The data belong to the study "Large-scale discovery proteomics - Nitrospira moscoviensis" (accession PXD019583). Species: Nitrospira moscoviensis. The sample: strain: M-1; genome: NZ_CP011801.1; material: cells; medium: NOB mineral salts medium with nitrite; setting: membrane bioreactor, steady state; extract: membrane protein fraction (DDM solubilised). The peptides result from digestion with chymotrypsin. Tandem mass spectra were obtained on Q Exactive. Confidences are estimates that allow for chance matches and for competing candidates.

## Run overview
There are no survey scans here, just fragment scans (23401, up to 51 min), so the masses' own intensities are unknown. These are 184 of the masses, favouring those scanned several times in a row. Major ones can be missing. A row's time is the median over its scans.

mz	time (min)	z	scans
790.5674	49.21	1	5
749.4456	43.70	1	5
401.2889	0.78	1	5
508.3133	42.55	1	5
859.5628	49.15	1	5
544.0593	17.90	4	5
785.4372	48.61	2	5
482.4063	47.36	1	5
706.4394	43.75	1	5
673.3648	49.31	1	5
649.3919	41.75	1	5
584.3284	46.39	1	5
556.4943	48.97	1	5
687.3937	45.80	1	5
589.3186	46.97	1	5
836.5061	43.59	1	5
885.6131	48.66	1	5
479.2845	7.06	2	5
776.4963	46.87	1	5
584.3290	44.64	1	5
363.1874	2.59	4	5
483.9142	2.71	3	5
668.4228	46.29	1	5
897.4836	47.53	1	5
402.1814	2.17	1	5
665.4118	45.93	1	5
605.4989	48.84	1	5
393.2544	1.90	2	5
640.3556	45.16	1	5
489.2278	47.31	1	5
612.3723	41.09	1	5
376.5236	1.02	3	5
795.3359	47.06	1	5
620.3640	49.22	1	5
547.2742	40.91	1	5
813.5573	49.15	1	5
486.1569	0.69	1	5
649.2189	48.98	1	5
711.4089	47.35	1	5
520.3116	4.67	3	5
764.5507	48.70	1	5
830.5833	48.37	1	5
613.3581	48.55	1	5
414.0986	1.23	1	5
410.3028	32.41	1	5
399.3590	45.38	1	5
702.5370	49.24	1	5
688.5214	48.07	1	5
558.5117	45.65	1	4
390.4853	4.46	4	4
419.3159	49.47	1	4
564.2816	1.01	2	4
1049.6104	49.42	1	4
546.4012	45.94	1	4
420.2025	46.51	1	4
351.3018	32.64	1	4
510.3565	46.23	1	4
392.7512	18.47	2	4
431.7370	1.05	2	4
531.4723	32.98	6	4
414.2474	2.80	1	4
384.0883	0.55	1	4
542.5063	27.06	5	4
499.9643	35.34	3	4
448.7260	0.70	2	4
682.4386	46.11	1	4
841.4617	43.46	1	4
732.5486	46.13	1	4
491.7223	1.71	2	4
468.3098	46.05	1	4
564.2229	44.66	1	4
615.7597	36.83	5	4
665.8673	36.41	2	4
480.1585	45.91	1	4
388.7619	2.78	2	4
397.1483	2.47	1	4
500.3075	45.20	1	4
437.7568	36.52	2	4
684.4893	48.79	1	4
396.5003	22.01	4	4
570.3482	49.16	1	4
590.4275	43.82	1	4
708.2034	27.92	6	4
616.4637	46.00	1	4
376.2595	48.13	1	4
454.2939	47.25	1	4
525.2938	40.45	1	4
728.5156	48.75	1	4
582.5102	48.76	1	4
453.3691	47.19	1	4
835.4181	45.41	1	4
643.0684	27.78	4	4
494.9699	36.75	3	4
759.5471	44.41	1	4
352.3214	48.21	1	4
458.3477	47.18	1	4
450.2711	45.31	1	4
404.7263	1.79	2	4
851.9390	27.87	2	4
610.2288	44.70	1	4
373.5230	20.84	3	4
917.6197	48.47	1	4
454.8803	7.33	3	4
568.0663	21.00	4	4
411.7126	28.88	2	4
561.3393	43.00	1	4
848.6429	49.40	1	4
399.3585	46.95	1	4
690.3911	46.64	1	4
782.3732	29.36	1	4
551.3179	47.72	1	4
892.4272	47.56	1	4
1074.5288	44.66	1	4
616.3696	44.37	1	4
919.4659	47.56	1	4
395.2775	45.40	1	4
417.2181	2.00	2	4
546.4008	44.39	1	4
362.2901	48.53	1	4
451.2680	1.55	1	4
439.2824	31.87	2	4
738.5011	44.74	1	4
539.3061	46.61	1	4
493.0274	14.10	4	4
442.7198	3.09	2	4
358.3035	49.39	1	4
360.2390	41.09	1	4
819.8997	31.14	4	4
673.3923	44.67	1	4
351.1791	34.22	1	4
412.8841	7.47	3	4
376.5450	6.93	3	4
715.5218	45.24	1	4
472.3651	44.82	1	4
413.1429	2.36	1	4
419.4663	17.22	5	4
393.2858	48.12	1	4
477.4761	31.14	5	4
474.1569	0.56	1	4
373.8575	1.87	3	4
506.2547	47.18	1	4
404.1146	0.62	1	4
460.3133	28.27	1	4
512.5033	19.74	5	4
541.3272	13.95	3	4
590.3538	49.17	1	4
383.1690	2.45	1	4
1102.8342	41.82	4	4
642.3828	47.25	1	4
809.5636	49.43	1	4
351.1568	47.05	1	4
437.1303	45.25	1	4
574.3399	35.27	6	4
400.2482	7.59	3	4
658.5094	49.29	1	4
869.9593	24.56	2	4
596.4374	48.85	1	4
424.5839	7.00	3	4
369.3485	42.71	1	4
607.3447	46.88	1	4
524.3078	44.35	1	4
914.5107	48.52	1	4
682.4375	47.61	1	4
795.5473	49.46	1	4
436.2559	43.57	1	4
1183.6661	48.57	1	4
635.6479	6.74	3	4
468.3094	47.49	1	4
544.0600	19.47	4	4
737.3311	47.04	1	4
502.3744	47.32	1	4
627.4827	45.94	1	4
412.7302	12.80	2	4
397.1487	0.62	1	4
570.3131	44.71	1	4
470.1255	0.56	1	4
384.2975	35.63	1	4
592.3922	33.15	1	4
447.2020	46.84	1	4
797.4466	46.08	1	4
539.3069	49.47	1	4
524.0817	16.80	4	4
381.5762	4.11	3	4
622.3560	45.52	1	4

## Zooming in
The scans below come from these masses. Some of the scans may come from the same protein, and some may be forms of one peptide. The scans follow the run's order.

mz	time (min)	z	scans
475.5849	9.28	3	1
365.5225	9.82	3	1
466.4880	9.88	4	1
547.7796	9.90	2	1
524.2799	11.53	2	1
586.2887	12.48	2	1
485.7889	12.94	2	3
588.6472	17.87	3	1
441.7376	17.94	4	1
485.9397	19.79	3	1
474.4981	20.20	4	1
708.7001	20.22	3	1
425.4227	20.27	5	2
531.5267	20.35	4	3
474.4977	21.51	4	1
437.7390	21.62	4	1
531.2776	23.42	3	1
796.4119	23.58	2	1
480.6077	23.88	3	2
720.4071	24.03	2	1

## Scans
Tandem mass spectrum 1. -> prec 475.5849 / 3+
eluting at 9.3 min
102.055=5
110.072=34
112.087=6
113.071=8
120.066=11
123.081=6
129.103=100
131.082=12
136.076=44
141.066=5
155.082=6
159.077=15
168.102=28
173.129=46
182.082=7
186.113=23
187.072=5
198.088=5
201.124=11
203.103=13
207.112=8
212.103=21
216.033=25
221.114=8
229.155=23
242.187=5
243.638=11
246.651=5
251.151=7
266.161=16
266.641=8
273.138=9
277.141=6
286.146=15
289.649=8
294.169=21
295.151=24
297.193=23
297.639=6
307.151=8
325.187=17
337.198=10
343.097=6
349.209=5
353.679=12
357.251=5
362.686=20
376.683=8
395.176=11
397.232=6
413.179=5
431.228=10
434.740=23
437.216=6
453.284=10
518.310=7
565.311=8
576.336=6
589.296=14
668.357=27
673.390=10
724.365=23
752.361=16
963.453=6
Peptide: RHHTGYPGGLKTT [0.99]
Protein: Large ribosomal subunit protein uL13 (rplM, A0A0K2GC42)
Assignments: [(136.08, "immonium Y"), (110.07, "immonium H"), (295.15, "b5^2"), (724.37, "a6"), (212.10, "int(PGG)"), (294.17, "b2"), (325.19, "int(PGGL)"), (752.36, "b6"), (286.15, "b5-H2O^2"), (589.30, "b5"), (203.10, "y2-H2O"), (120.07, "y1"), (673.39, "y7"), (431.23, "b3"), (453.28, "int(PGGLK)"), (337.20, "y7^2"), (221.11, "y2"), (376.68, "b6^2"), (266.64, "b4^2"), (207.11, "b3-H2O^2"), (112.09, "immonium R-NH3"), (277.14, "b2-NH3"), (576.34, "y6"), (963.45, "b9"), (349.21, "y3"), (102.06, "y1-H2O")]

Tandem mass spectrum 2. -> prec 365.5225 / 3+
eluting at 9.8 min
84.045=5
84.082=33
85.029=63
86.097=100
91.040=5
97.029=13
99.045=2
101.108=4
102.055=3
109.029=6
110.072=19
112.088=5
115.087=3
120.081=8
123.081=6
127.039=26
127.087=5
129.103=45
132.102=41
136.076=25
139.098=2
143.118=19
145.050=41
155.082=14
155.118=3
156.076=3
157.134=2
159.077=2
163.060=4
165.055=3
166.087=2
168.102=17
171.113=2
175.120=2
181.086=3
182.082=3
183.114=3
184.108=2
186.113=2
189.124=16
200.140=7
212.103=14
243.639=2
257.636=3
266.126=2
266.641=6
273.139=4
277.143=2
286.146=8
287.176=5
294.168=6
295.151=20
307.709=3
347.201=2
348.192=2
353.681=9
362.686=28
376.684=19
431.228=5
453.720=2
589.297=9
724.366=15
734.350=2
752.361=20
Relative to scan 1, this peptide measures about 330.19 Da lighter. Recurring here: that scan's b2, b3, b4^2, b5, b5^2, b6 and b6^2.
Peptide: RHHTGYPGGL [0.99]
Protein: Large ribosomal subunit protein uL13 (rplM, A0A0K2GC42)
Assignments: [(86.10, "immonium L/I"), (132.10, "y1"), (136.08, "immonium Y"), (295.15, "b5^2"), (752.36, "b6"), (110.07, "immonium H"), (376.68, "b6^2"), (189.12, "y2"), (724.37, "a6"), (212.10, "int(PGG)"), (155.08, "int(PG)"), (589.30, "b5"), (286.15, "b5-H2O^2"), (294.17, "b2"), (266.64, "b4^2"), (112.09, "immonium R-NH3"), (431.23, "b3"), (127.09, "int(PG-CO)"), (257.64, "b4-H2O^2"), (171.11, "y2-H2O"), (453.72, "b8^2"), (277.14, "b2-NH3"), (159.08, "int(TG)"), (734.35, "b6-H2O")]

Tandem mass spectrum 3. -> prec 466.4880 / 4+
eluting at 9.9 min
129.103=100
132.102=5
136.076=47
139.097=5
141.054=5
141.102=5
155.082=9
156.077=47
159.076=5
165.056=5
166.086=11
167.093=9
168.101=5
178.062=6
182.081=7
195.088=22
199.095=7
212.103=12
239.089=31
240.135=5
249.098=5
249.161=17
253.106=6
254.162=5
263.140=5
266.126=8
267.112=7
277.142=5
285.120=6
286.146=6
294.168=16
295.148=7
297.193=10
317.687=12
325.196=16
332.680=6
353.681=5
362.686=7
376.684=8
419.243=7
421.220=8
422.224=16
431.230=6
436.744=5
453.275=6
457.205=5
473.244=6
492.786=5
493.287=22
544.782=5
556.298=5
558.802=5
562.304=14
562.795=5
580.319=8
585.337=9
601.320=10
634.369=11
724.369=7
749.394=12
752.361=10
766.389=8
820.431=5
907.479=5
Relative to scan 1, the neutral mass is about 438.19 Da heavier. Shared peaks include scan 1's b2, b3, b5^2, b6 and b6^2. Moved by the same mass, divided by the ion's charge: that scan's y7^2 to 556.30 (y11^2 here).
Peptide: RHHTGYPGGLKTTTAEH [0.99]
Protein: Large ribosomal subunit protein uL13 (rplM, A0A0K2GC42)
Assignments: [(136.08, "immonium Y"), (156.08, "y1"), (294.17, "b2"), (212.10, "int(PGG)"), (752.36, "b6"), (376.68, "b6^2"), (267.11, "y2-H2O"), (295.15, "b5^2"), (724.37, "a6"), (286.15, "b5-H2O^2"), (431.23, "b3"), (285.12, "y2"), (556.30, "y11^2"), (277.14, "b2-NH3"), (263.14, "y7^3"), (457.21, "y4")]

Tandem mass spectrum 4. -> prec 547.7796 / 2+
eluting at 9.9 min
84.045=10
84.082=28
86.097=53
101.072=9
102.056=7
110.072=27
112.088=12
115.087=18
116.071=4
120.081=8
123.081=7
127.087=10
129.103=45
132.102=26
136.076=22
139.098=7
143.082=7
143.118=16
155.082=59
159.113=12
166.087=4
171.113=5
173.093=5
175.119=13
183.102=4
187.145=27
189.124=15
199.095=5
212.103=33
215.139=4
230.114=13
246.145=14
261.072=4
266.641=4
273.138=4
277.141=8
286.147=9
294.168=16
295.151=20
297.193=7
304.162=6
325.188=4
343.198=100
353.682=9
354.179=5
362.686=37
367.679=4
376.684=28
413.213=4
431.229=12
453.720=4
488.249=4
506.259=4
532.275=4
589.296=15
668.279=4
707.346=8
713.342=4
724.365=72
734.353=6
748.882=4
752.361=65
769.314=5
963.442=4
The same neutral mass as scan 2, in a different charge state and at about the same time. Shared peaks include scan 2's b3, b5, b5^2, b6, b6^2, b8^2, y1 and y2.
Peptide: RHHTGYPGGL [0.99]
Protein: Large ribosomal subunit protein uL13 (rplM, A0A0K2GC42)
Assignments: [(343.20, "y4"), (724.37, "a6"), (752.36, "b6"), (155.08, "int(PG)"), (86.10, "immonium L/I"), (212.10, "int(PGG)"), (376.68, "b6^2"), (110.07, "immonium H"), (132.10, "y1"), (136.08, "immonium Y"), (295.15, "b5^2"), (294.17, "b2"), (189.12, "y2"), (589.30, "b5"), (246.15, "y3"), (112.09, "immonium R-NH3"), (431.23, "b3"), (127.09, "int(PG-CO)"), (286.15, "b5-H2O^2"), (277.14, "b2-NH3"), (734.35, "b6-H2O"), (171.11, "y2-H2O"), (453.72, "b8^2"), (413.21, "b3-H2O"), (367.68, "b6-H2O^2"), (532.28, "b4"), (506.26, "y5"), (325.19, "y4-H2O")]

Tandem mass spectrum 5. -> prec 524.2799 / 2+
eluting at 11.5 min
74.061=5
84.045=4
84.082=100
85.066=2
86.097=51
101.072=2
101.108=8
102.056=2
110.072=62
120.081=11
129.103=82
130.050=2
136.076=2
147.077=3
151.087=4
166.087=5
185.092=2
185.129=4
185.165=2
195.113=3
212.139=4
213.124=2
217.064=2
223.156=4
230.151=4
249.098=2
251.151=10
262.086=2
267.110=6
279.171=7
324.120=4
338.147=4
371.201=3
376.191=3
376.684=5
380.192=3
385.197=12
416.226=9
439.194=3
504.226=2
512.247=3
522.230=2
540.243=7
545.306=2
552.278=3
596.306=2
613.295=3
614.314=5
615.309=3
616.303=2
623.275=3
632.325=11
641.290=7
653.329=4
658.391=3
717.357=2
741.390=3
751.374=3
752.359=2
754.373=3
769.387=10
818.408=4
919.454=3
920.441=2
Peptide: KTTTAEHLF [0.99]
Protein: Large ribosomal subunit protein uL13 (rplM, A0A0K2GC42)
Assignments: [(84.08, "immonium K-NH3"), (110.07, "immonium H"), (86.10, "immonium L/I"), (385.20, "b7^2"), (120.08, "immonium F"), (632.33, "b6"), (769.39, "b7"), (251.15, "int(HL)"), (416.23, "y3"), (101.11, "a1"), (279.17, "y2"), (267.11, "int(EH)"), (166.09, "y1"), (614.31, "b6-H2O"), (376.68, "b7-NH3^2"), (74.06, "immonium T"), (212.14, "b2-H2O"), (84.05, "immonium E-H2O"), (338.15, "int(AEH)"), (223.16, "int(HL-CO)"), (230.15, "b2"), (818.41, "y7"), (439.19, "int(TAEH)"), (919.45, "y8"), (376.19, "b7-H2O^2"), (751.37, "b7-H2O"), (380.19, "int(EHL)"), (741.39, "a7"), (213.12, "b2-NH3"), (249.10, "int(EH-H2O)"), (717.36, "y6"), (102.06, "immonium E"), (752.36, "b7-NH3")]

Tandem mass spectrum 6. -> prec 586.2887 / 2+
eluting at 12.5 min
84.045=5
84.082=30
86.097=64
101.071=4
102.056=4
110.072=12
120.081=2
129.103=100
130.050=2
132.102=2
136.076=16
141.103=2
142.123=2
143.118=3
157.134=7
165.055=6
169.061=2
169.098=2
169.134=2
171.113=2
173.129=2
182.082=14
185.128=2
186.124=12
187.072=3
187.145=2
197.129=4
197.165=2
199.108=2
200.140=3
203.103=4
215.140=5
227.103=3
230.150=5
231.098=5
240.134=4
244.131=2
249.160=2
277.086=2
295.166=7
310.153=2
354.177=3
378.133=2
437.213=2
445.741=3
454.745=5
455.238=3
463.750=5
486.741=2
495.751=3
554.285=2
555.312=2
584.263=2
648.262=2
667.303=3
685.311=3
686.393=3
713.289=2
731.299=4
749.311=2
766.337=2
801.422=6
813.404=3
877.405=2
Peptide: (fo)-TGGKM(ox)ETKLY [0.70]
Protein: Large ribosomal subunit protein uL13 (rplM, A0A0K2GC42), if the peptide is right
Assignments: [(86.10, "immonium L/I"), (84.08, "immonium K-NH3"), (136.08, "immonium Y"), (182.08, "y1"), (295.17, "y2"), (84.05, "immonium E-H2O"), (102.06, "a1"), (731.30, "b7-H2O"), (187.07, "b2"), (495.75, "b9^2"), (354.18, "b4-H2O"), (877.41, "b8"), (169.06, "b2-H2O"), (554.29, "p-CH4SO^2"), (130.05, "b1"), (648.26, "b6"), (749.31, "b7"), (486.74, "b9-H2O^2"), (378.13, "int(M(ox)ET)")]

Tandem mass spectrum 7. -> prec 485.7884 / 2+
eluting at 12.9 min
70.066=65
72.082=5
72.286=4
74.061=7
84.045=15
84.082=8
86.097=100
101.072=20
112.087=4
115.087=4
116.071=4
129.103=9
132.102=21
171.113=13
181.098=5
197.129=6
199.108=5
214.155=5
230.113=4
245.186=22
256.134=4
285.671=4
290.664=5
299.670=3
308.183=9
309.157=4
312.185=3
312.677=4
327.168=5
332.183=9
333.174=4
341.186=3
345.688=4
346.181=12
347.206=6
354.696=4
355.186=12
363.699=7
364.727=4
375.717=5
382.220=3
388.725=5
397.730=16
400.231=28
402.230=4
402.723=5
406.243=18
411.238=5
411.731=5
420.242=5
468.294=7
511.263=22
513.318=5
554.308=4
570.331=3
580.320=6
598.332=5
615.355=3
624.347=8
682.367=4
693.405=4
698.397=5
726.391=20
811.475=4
Peptide: RKDPTQLL [0.75]
Protein: Large ribosomal subunit protein uL13 (rplM, A0A0K2GC42), if the peptide is right
Assignments: [(86.10, "immonium L/I"), (70.07, "immonium P"), (400.23, "b3"), (245.19, "y2"), (132.10, "y1"), (101.07, "immonium Q"), (726.39, "b6"), (84.05, "immonium Q-NH3"), (171.11, "int(PT-CO)"), (355.19, "b6-NH3^2"), (84.08, "immonium K-NH3"), (363.70, "b6^2"), (74.06, "immonium T"), (580.32, "b5-H2O"), (290.66, "b5-H2O^2"), (698.40, "a6"), (199.11, "int(PT)"), (598.33, "b5"), (327.17, "int(PTQ)"), (411.73, "b7-NH3^2"), (420.24, "b7^2"), (181.10, "int(PT-H2O)"), (411.24, "b7-H2O^2"), (112.09, "immonium R-NH3"), (309.16, "int(PTQ-H2O)"), (354.70, "b6-H2O^2"), (230.11, "int(TQ)"), (341.19, "int(KDP)"), (299.67, "b5^2"), (382.22, "b3-H2O")]

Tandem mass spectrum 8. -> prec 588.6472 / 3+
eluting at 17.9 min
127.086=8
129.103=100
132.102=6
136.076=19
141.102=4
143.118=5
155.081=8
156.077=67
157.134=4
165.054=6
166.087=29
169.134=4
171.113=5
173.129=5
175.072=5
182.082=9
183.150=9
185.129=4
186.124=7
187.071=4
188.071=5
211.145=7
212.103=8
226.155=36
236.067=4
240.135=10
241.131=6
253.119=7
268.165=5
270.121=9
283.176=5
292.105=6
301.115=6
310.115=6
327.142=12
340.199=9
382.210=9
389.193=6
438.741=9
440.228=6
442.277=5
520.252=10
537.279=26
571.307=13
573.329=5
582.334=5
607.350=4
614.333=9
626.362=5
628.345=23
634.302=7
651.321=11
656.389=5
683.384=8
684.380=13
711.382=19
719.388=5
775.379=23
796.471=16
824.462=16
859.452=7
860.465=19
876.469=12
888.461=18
Peptide: TRAIEGM(ox)LPKNPLGNH [0.99]
Protein: Large ribosomal subunit protein uL13 (rplM, A0A0K2GC42)
Assignments: [(156.08, "y1"), (537.28, "y5"), (775.38, "b7"), (628.35, "b6"), (860.47, "a8"), (711.38, "b7-CH4SO"), (888.46, "b8"), (824.46, "b8-CH4SO"), (327.14, "y3"), (876.47, "y8"), (651.32, "y6"), (520.25, "y5-NH3"), (340.20, "int(PKN)"), (614.33, "b11^2"), (382.21, "int(NPLG)"), (270.12, "y2"), (438.74, "y8^2"), (212.10, "y4-NH3^2"), (634.30, "y6-NH3"), (859.45, "y8-NH3"), (310.12, "y3-NH3"), (241.13, "b2-NH3"), (440.23, "y4"), (268.17, "int(PLG)"), (719.39, "b13^2"), (442.28, "b4")]

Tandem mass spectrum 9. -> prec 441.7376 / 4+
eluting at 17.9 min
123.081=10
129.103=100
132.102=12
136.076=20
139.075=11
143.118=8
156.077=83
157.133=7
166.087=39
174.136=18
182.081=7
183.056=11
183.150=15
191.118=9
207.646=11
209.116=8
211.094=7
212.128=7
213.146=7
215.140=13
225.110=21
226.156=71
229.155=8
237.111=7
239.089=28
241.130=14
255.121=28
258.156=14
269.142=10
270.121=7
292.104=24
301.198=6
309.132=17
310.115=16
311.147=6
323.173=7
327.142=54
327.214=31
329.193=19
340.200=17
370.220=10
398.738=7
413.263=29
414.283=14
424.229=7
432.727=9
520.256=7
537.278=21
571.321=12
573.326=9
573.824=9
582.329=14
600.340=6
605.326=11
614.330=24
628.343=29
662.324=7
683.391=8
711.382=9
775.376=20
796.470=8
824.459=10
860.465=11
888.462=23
Same neutral mass as scan 8, in a different charge state and at about the same time. The peaks in common include that scan's b6, b7, b8, b11^2, y1, y2, y3 and y5.
Peptide: TRAIEGM(ox)LPKNPLGNH [0.99]
Protein: Large ribosomal subunit protein uL13 (rplM, A0A0K2GC42)
Assignments: [(156.08, "y1"), (327.14, "y3"), (628.34, "b6"), (614.33, "b11^2"), (888.46, "b8"), (537.28, "y5"), (775.38, "b7"), (329.19, "b3"), (309.13, "y3-H2O"), (340.20, "int(PKN)"), (310.12, "y3-NH3"), (241.13, "b2-NH3"), (258.16, "b2"), (571.32, "b5"), (605.33, "b11-H2O^2"), (860.47, "a8"), (824.46, "b8-CH4SO"), (269.14, "y5^2"), (711.38, "b7-CH4SO"), (270.12, "y2"), (520.26, "y5-NH3"), (301.20, "a3")]

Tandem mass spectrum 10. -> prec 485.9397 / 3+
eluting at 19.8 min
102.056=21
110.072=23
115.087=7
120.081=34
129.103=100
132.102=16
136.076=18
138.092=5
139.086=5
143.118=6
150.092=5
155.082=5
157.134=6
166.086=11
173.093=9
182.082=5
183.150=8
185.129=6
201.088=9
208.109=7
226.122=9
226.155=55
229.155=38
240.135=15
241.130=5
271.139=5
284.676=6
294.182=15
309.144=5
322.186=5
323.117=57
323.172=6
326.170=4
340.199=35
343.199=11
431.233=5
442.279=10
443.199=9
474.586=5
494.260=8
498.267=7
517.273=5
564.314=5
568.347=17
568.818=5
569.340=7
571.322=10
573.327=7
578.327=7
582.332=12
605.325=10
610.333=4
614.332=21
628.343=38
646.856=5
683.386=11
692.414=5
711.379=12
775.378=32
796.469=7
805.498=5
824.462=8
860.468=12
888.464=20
Compared with scan 8, this peptide measures about 308.12 Da lighter. Recurring here: scan 8's b4, b6, b7, b8 and b11^2. Moved by the same mass, divided by the ion's charge: that scan's y4 to 132.10 (y1 here), y5 to 229.16 (y2 here), y6 to 343.20 (y3 here), y8 to 568.35 (y5 here), y8^2 to 284.68 (y5^2 here).
Peptide: TRAIEGM(ox)LPKNPL [0.99]
Protein: Large ribosomal subunit protein uL13 (rplM, A0A0K2GC42)
Assignments: [(628.34, "b6"), (229.16, "y2"), (340.20, "int(PKN)"), (775.38, "b7"), (614.33, "b11^2"), (102.06, "immonium E"), (888.46, "b8"), (568.35, "y5"), (132.10, "y1"), (860.47, "a8"), (711.38, "b7-CH4SO"), (343.20, "y3"), (571.32, "b5"), (442.28, "b4"), (605.33, "b11-H2O^2"), (824.46, "b8-CH4SO"), (284.68, "y5^2"), (241.13, "b2-NH3"), (564.31, "y10^2"), (610.33, "b6-H2O"), (326.17, "y3-NH3")]

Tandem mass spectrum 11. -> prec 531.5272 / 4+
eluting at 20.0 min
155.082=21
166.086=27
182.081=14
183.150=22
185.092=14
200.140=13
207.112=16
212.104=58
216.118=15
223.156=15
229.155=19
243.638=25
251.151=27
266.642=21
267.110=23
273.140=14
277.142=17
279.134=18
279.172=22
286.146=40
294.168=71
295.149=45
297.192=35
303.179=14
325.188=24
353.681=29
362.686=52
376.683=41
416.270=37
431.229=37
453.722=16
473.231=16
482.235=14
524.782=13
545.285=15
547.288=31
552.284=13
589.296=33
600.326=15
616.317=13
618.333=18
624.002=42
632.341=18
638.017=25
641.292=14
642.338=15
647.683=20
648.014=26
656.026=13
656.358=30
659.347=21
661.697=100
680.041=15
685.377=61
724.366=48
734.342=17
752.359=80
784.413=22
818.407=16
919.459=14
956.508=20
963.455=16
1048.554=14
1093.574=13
Relative to scan 3, this peptide measures about 260.16 Da heavier. Recurring here: scan 3's b2, b3, b5^2, b6 and b6^2.
Peptide: RHHTGYPGGLKTTTAEHLF [0.99]
Protein: Large ribosomal subunit protein uL13 (rplM, A0A0K2GC42)
Assignments: [(752.36, "b6"), (294.17, "b2"), (212.10, "int(PGG)"), (724.37, "a6"), (295.15, "b5^2"), (376.68, "b6^2"), (286.15, "b5-H2O^2"), (431.23, "b3"), (589.30, "b5"), (166.09, "y1"), (325.19, "int(PGGL)"), (279.17, "y2"), (266.64, "b4^2"), (277.14, "b2-NH3"), (734.34, "b6-H2O"), (963.46, "b9"), (473.23, "b9-H2O^2"), (453.72, "b8^2"), (818.41, "y7"), (207.11, "b3-H2O^2"), (600.33, "y11-H2O^2"), (216.12, "b3^2"), (919.46, "y8"), (482.24, "b9^2"), (273.14, "y4^2"), (616.32, "y5")]

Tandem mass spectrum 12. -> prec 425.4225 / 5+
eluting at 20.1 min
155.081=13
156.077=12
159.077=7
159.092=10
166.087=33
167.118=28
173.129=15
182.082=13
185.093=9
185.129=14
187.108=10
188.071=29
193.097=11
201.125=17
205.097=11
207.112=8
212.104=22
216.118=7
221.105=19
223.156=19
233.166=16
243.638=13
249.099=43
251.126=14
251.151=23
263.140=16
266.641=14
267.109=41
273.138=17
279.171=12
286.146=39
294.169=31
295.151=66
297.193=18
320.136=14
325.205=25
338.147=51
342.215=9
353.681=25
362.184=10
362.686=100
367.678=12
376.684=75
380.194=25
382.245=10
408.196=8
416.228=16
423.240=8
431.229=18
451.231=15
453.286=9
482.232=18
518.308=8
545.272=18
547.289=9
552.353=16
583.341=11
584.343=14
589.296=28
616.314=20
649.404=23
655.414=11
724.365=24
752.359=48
The same neutral mass as scan 11, at another charge and at about the same time. Recurring here: that scan's b5^2, b6, b6^2, b9^2, y1, y2, y4^2 and y5.
Peptide: RHHTGYPGGLKTTTAEHLF [0.99]
Protein: Large ribosomal subunit protein uL13 (rplM, A0A0K2GC42)
Assignments: [(376.68, "b6^2"), (295.15, "b5^2"), (338.15, "int(AEH)"), (752.36, "b6"), (286.15, "b5-H2O^2"), (166.09, "y1"), (294.17, "b2"), (589.30, "b5"), (380.19, "int(EHL)"), (724.37, "a6"), (212.10, "int(PGG)"), (616.31, "y5"), (482.23, "b9^2"), (545.27, "y4"), (431.23, "b3"), (273.14, "y4^2"), (416.23, "y3"), (451.23, "int(AEHL)"), (320.14, "int(AEH-H2O)"), (266.64, "b4^2"), (279.17, "y2"), (367.68, "b6-H2O^2"), (362.18, "int(EHL-H2O)"), (453.29, "int(PGGLK)"), (207.11, "b3-H2O^2"), (216.12, "b3^2")]

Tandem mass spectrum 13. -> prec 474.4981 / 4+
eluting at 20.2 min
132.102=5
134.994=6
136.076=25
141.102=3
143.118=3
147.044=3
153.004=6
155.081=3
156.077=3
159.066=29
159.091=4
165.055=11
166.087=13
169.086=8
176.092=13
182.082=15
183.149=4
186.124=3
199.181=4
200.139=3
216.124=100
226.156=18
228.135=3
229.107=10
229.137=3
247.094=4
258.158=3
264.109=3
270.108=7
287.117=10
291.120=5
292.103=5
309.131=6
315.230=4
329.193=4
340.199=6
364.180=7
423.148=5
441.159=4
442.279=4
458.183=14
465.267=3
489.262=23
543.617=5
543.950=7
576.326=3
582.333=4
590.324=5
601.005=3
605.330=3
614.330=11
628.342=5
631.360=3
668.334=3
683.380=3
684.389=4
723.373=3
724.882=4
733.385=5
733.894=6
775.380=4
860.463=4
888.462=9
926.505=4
Compared with scan 9, this peptide measures about 131.04 Da heavier. Shared peaks include that scan's b2, b3, b6, b7, b8 and b11^2. Shifted by that mass: that scan's y1 to 287.12 (y2 here), y3 to 458.18 (y4 here).
Peptide: TRAIEGM(ox)LPKNPLGNHM [0.90]
Protein: Large ribosomal subunit protein uL13 (rplM, A0A0K2GC42)
Assignments: [(458.18, "y4"), (614.33, "b11^2"), (287.12, "y2"), (888.46, "b8"), (628.34, "b6"), (775.38, "b7"), (441.16, "y4-NH3"), (442.28, "b4"), (860.46, "a8"), (329.19, "b3"), (605.33, "b11-H2O^2"), (258.16, "b2")]

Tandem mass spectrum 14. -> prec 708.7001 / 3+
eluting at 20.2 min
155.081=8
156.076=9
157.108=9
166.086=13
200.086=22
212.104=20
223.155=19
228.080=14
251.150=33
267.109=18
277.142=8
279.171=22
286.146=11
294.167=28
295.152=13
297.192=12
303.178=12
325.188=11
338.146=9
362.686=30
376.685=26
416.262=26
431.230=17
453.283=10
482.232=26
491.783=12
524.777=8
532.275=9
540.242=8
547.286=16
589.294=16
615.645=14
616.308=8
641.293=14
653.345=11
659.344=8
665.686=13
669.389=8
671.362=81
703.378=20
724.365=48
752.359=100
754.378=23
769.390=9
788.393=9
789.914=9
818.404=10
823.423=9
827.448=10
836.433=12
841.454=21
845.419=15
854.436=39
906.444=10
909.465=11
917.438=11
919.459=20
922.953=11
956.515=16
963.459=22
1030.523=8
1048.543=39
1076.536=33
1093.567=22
Peptide: RHHTGYPGGLKTTTAEHLF via the M+1 peak [0.99]
Protein: Large ribosomal subunit protein uL13 (rplM, A0A0K2GC42)
Assignments: [(752.36, "b6"), (724.37, "a6"), (1048.54, "a10"), (854.44, "b16^2"), (251.15, "int(HL)"), (1076.54, "b10"), (294.17, "b2"), (482.23, "b9^2"), (376.69, "b6^2"), (963.46, "b9"), (279.17, "y2"), (212.10, "int(PGG)"), (919.46, "y8"), (223.16, "int(HL-CO)"), (267.11, "int(EH)"), (431.23, "b3"), (589.29, "b5"), (845.42, "b16-H2O^2"), (166.09, "y1"), (295.15, "b5^2"), (653.35, "b12^2"), (286.15, "b5-H2O^2"), (922.95, "b17^2"), (325.19, "int(PGGL)"), (453.28, "int(PGGLK)"), (818.40, "y7"), (906.44, "b8"), (532.28, "b4"), (789.91, "b15^2"), (338.15, "int(AEH)"), (155.08, "int(PG)"), (616.31, "y5"), (277.14, "b2-NH3"), (1030.52, "y9-NH3")]

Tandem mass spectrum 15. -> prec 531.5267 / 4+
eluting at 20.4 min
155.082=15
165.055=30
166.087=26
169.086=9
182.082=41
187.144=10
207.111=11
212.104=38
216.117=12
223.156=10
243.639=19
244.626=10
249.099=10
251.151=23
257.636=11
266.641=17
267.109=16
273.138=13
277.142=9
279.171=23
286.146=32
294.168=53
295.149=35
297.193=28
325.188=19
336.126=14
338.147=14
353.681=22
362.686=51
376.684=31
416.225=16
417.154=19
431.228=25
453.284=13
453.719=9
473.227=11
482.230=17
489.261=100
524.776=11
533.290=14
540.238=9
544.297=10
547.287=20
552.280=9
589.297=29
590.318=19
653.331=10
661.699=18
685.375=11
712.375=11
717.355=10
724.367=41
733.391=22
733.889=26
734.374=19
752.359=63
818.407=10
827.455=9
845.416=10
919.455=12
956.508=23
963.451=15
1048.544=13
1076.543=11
Same neutral mass as scan 12, at another charge and at about the same time. Recurring here: scan 12's b5^2, b6, b6^2, b9^2, y1, y2, y3 and y4^2.
Peptide: RHHTGYPGGLKTTTAEHLF [0.99]
Protein: Large ribosomal subunit protein uL13 (rplM, A0A0K2GC42)
Assignments: [(752.36, "b6"), (294.17, "b2"), (724.37, "a6"), (212.10, "int(PGG)"), (295.15, "b5^2"), (286.15, "b5-H2O^2"), (376.68, "b6^2"), (589.30, "b5"), (166.09, "y1"), (431.23, "b3"), (279.17, "y2"), (325.19, "int(PGGL)"), (266.64, "b4^2"), (482.23, "b9^2"), (416.23, "y3"), (963.45, "b9"), (338.15, "int(AEH)"), (453.28, "int(PGGLK)"), (273.14, "y4^2"), (1048.54, "a10"), (216.12, "b3^2"), (919.46, "y8"), (473.23, "b9-H2O^2"), (207.11, "b3-H2O^2"), (1076.54, "b10"), (257.64, "b4-H2O^2"), (818.41, "y7"), (653.33, "b18^3"), (845.42, "b16-H2O^2"), (717.36, "y6"), (453.72, "b8^2"), (277.14, "b2-NH3")]

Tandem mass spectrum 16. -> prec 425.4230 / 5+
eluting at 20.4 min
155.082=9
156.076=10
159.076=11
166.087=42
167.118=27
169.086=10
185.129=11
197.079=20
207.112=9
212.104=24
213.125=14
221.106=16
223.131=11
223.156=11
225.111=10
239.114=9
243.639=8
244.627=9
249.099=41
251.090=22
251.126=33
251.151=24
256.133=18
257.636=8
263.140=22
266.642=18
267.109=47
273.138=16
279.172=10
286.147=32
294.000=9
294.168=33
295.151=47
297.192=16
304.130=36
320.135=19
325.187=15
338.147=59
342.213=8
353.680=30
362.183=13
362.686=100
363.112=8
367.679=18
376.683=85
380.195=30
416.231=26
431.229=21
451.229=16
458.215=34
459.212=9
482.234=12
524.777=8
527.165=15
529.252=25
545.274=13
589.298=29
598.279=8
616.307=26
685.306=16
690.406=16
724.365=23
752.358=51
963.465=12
The same neutral mass as scan 15, in a different charge state and at about the same time. Recurring here: that scan's b6, b6^2, b9, b9^2, y1, y2, y3 and y4^2.
Peptide: RHHTGYPGGLKTTTAEHLF [0.99]
Protein: Large ribosomal subunit protein uL13 (rplM, A0A0K2GC42)
Assignments: [(376.68, "b6^2"), (338.15, "int(AEH)"), (752.36, "b6"), (295.15, "b5^2"), (166.09, "y1"), (294.17, "b2"), (286.15, "b5-H2O^2"), (380.20, "int(EHL)"), (589.30, "b5"), (416.23, "y3"), (616.31, "y5"), (212.10, "int(PGG)"), (724.37, "a6"), (431.23, "b3"), (320.14, "int(AEH-H2O)"), (367.68, "b6-H2O^2"), (266.64, "b4^2"), (273.14, "y4^2"), (451.23, "y8-H2O^2"), (325.19, "int(PGGL)"), (545.27, "y4"), (362.18, "int(EHL-H2O)"), (963.47, "b9"), (482.23, "b9^2"), (279.17, "y2"), (207.11, "b3-H2O^2"), (257.64, "b4-H2O^2")]

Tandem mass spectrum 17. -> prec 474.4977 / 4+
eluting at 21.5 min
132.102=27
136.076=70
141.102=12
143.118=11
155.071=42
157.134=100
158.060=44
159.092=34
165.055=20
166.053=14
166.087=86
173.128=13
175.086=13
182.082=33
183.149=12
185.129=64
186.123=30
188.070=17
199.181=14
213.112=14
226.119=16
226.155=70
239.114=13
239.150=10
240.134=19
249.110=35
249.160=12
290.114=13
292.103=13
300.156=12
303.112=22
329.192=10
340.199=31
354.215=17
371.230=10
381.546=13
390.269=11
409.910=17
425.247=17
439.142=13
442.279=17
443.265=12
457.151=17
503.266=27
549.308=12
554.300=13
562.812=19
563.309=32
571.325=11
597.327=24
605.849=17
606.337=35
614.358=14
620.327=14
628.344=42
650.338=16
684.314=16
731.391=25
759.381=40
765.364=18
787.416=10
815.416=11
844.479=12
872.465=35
Same precursor as scan 13. A modification may sit on another residue here, which would move the fragments between the two sites. Shared peaks include scan 13's b3, b4 and b6.
Peptide: TRAIEGMLPKNPLGNHM(ox) [0.99]
Protein: Large ribosomal subunit protein uL13 (rplM, A0A0K2GC42)
Assignments: [(628.34, "b6"), (759.38, "b7"), (606.34, "b11^2"), (872.47, "b8"), (340.20, "int(PKN)"), (731.39, "b14-NH3^2"), (597.33, "b11-H2O^2"), (303.11, "y2"), (442.28, "b4"), (425.25, "b4-NH3"), (457.15, "y4-NH3"), (684.31, "y6"), (166.05, "y1"), (554.30, "b5-NH3"), (239.11, "y2-CH4SO"), (300.16, "int(IEG)"), (549.31, "b10^2"), (571.33, "b5"), (329.19, "b3")]

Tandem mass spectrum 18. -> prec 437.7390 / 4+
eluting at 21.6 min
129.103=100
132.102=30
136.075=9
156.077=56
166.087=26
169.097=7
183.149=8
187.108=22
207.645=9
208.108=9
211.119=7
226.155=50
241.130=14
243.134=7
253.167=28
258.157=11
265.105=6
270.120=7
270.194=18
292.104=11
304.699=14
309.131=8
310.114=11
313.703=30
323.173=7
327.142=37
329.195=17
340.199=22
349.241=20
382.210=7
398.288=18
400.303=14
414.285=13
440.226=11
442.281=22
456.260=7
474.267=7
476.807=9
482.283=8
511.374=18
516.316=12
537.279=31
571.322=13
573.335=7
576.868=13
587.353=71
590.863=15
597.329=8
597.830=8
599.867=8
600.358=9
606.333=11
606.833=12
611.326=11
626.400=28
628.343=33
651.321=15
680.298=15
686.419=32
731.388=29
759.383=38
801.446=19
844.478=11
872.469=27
Against scan 8, the neutral mass is about 15.99 Da lighter. The peaks in common include scan 8's b4, b6, y1, y2, y3, y4, y5 and y6. Moved by the same mass, divided by the ion's charge: scan 8's b7 to 759.38, b8 to 872.47, b11^2 to 606.33.
Peptide: TRAIEGMLPKNPLGNH [0.99]
Protein: Large ribosomal subunit protein uL13 (rplM, A0A0K2GC42)
Assignments: [(156.08, "y1"), (759.38, "b7"), (327.14, "y3"), (628.34, "b6"), (537.28, "y5"), (731.39, "a7"), (872.47, "b8"), (340.20, "int(PKN)"), (442.28, "b4"), (329.20, "b3"), (651.32, "y6"), (241.13, "b2-NH3"), (414.29, "a4"), (571.32, "b5"), (606.83, "b11^2 iso1"), (258.16, "b2"), (844.48, "a8"), (310.11, "y3-NH3"), (606.33, "b11^2"), (440.23, "y4"), (309.13, "y3-H2O"), (597.83, "b11-H2O^2 iso1"), (597.33, "b11-H2O^2"), (270.12, "y2"), (382.21, "int(NPLG)")]

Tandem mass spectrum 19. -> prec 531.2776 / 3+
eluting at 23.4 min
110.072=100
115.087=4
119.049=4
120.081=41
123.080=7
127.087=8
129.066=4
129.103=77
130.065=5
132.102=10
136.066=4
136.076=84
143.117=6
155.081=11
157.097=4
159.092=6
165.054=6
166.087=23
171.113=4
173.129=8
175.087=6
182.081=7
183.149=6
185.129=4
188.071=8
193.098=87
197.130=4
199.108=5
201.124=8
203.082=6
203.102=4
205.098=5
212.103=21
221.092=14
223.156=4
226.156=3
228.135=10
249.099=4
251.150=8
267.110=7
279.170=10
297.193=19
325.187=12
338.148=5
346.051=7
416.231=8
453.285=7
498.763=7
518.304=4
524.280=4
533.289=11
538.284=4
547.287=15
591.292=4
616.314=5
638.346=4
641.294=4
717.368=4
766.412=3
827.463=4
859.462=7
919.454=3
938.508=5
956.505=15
Relative to scan 12, the neutral mass is about 531.27 Da lighter. Shared peaks include that scan's y1, y2, y3 and y5. Shifted by that mass: that scan's b6 to 221.09 (b2 here).
Peptide: GYPGGLKTTTAEHLF [0.98]
Protein: Large ribosomal subunit protein uL13 (rplM, A0A0K2GC42)
Assignments: [(110.07, "immonium H"), (193.10, "a2"), (136.08, "immonium Y"), (120.08, "immonium F"), (166.09, "y1"), (212.10, "int(PGG)"), (221.09, "b2"), (325.19, "int(PGGL)"), (155.08, "int(PG)"), (279.17, "y2"), (228.14, "int(GGL)"), (127.09, "int(PG-CO)"), (416.23, "y3"), (251.15, "int(HL)"), (453.29, "int(PGGLK)"), (267.11, "int(EH)"), (203.08, "b2-H2O"), (143.12, "int(GL-CO)"), (616.31, "y5"), (338.15, "int(AEH)"), (717.37, "y6"), (223.16, "int(HL-CO)"), (249.10, "int(EH-H2O)"), (171.11, "int(GL)"), (203.10, "int(TT)"), (524.28, "b11^2"), (919.45, "y8")]

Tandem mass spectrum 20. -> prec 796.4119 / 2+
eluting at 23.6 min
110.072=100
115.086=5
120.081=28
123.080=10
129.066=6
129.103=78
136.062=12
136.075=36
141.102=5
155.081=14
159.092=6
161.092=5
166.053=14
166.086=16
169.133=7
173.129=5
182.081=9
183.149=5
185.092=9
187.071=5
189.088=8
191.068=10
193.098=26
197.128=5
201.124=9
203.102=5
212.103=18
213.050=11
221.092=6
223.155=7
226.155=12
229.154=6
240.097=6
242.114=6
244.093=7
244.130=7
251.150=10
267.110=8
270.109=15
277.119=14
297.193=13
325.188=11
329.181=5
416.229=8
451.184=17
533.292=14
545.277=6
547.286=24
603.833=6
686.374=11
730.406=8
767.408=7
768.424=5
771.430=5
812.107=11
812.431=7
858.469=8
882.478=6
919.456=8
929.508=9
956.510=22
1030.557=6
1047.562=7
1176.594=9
The same neutral mass as scan 19, in a different charge state and at about the same time. The peaks in common include scan 19's b2, y1, y3 and y8.
Peptide: GYPGGLKTTTAEHLF [0.75]
Protein: Large ribosomal subunit protein uL13 (rplM, A0A0K2GC42), if the peptide is right
Assignments: [(110.07, "immonium H"), (136.08, "immonium Y"), (120.08, "immonium F"), (193.10, "a2"), (212.10, "int(PGG)"), (166.09, "y1"), (686.37, "y13^2"), (325.19, "int(PGGL)"), (1176.59, "b12"), (416.23, "y3"), (919.46, "y8"), (1047.56, "b11"), (545.28, "b6"), (221.09, "b2")]

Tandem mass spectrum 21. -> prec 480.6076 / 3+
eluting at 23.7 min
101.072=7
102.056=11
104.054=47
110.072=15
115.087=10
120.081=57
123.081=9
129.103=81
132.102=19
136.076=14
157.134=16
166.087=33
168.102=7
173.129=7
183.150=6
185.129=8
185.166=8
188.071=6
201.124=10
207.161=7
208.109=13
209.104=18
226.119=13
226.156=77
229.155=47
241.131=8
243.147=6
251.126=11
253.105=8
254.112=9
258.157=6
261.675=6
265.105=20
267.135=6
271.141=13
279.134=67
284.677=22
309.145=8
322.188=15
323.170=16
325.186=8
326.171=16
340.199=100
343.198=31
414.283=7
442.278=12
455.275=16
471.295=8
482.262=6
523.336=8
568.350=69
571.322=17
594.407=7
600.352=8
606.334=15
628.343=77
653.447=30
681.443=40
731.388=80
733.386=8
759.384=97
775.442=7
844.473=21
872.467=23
Compared with scan 10, the neutral mass is about 16.00 Da lighter. Shared peaks include that scan's b4, b5, b6, y1, y2, y3, y5 and y5^2. Moved by the same mass, divided by the ion's charge: that scan's b7 to 759.38, b8 to 872.47, b11^2 to 606.33.
Peptide: TRAIEGMLPKNPL [0.99]
Protein: Large ribosomal subunit protein uL13 (rplM, A0A0K2GC42)
Assignments: [(340.20, "int(PKN)"), (759.38, "b7"), (731.39, "a7"), (628.34, "b6"), (568.35, "y5"), (229.16, "y2"), (104.05, "immonium M"), (343.20, "y3"), (872.47, "b8"), (284.68, "y5^2"), (844.47, "a8"), (132.10, "y1"), (571.32, "b5"), (326.17, "y3-NH3"), (606.33, "b11^2"), (442.28, "b4"), (102.06, "immonium E"), (471.30, "y4"), (325.19, "y3-H2O"), (241.13, "b2-NH3"), (600.35, "a6"), (414.28, "a4"), (258.16, "b2")]

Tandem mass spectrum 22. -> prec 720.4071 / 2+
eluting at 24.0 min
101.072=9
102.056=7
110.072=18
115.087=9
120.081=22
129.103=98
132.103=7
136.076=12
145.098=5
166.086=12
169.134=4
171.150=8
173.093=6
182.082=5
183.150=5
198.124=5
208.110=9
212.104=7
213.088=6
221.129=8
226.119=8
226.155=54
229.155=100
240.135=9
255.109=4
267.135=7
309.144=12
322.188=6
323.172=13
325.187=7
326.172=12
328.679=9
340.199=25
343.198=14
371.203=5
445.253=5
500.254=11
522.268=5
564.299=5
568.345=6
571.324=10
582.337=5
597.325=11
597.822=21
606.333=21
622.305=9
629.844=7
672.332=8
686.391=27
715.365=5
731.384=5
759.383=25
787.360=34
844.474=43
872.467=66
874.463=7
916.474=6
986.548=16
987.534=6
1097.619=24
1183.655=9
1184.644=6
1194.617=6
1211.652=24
Same neutral mass as scan 21, at another charge and at about the same time. The peaks in common include scan 21's b5, b7, b8, b11^2, y1, y2, y3 and y5.
Peptide: TRAIEGMLPKNPL [0.99]
Protein: Large ribosomal subunit protein uL13 (rplM, A0A0K2GC42)
Assignments: [(229.16, "y2"), (872.47, "b8"), (844.47, "a8"), (340.20, "int(PKN)"), (759.38, "b7"), (1097.62, "b10"), (1211.65, "b11"), (606.33, "b11^2"), (597.82, "b11-NH3^2"), (343.20, "y3"), (326.17, "y3-NH3"), (597.33, "b11-H2O^2"), (571.32, "b5"), (132.10, "y1"), (325.19, "y3-H2O"), (102.06, "immonium E"), (568.35, "y5"), (731.38, "a7")]

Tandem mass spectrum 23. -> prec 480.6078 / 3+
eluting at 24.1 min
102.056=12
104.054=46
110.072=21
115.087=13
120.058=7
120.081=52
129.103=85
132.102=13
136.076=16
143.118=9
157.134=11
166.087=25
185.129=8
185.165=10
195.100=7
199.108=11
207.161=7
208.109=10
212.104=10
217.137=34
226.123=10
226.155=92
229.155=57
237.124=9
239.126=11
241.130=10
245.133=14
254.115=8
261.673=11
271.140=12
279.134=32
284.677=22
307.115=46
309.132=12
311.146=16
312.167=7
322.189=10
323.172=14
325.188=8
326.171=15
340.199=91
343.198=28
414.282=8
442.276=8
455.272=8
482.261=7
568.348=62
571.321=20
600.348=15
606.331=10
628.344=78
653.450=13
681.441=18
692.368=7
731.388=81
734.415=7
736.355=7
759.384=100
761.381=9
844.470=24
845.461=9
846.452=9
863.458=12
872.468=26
Same precursor as scan 21 and at about the same time. Recurring here: scan 21's b7, b8, b11^2, y1, y2, y3, y5 and y5^2.
Peptide: TRAIEGMLPKNPL [0.99]
Protein: Large ribosomal subunit protein uL13 (rplM, A0A0K2GC42)
Assignments: [(759.38, "b7"), (340.20, "int(PKN)"), (731.39, "a7"), (628.34, "b6"), (568.35, "y5"), (229.16, "y2"), (104.05, "immonium M"), (343.20, "y3"), (872.47, "b8"), (844.47, "a8"), (284.68, "y5^2"), (571.32, "b5"), (326.17, "y3-NH3"), (600.35, "a6"), (132.10, "y1"), (102.06, "immonium E"), (241.13, "b2-NH3"), (606.33, "b11^2"), (325.19, "y3-H2O"), (442.28, "b4"), (414.28, "a4"), (312.17, "b3-NH3")]

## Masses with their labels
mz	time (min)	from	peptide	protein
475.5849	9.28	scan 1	RHHTGYPGGLKTT	rplM
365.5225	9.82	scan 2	RHHTGYPGGL	rplM
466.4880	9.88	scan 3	RHHTGYPGGLKTTTAEH	rplM
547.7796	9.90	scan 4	RHHTGYPGGL	rplM
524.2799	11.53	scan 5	KTTTAEHLF	rplM
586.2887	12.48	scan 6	(fo)-TGGKM(ox)ETKLY (uncertain)	rplM, if the peptide is right
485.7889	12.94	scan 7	RKDPTQLL (uncertain)	rplM, if the peptide is right
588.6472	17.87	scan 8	TRAIEGM(ox)LPKNPLGNH	rplM
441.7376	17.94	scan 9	TRAIEGM(ox)LPKNPLGNH	rplM
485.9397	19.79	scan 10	TRAIEGM(ox)LPKNPL	rplM
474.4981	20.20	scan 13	TRAIEGM(ox)LPKNPLGNHM	rplM
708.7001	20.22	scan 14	RHHTGYPGGLKTTTAEHLF via the M+1 peak	rplM
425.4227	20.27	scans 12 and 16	RHHTGYPGGLKTTTAEHLF	rplM
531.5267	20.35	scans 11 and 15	RHHTGYPGGLKTTTAEHLF	rplM
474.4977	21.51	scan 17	TRAIEGMLPKNPLGNHM(ox)	rplM
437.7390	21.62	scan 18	TRAIEGMLPKNPLGNH	rplM
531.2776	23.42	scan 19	GYPGGLKTTTAEHLF	rplM
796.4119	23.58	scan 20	GYPGGLKTTTAEHLF (uncertain)	rplM, if the peptide is right
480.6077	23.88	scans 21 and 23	TRAIEGMLPKNPL	rplM
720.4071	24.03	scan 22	TRAIEGMLPKNPL	rplM

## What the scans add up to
- Scans 1, 2, 3, 4, 5, 8, 9, 10, 11, 12, 13, 14, 15, 16, 17, 18, 19, 21, 22 and 23: 9 peptides of Large ribosomal subunit protein uL13 (rplM, A0A0K2GC42). These scans cover residues 75-93 and 102-118 of its 142 residues. Scans 6, 7 and 20 may belong here too.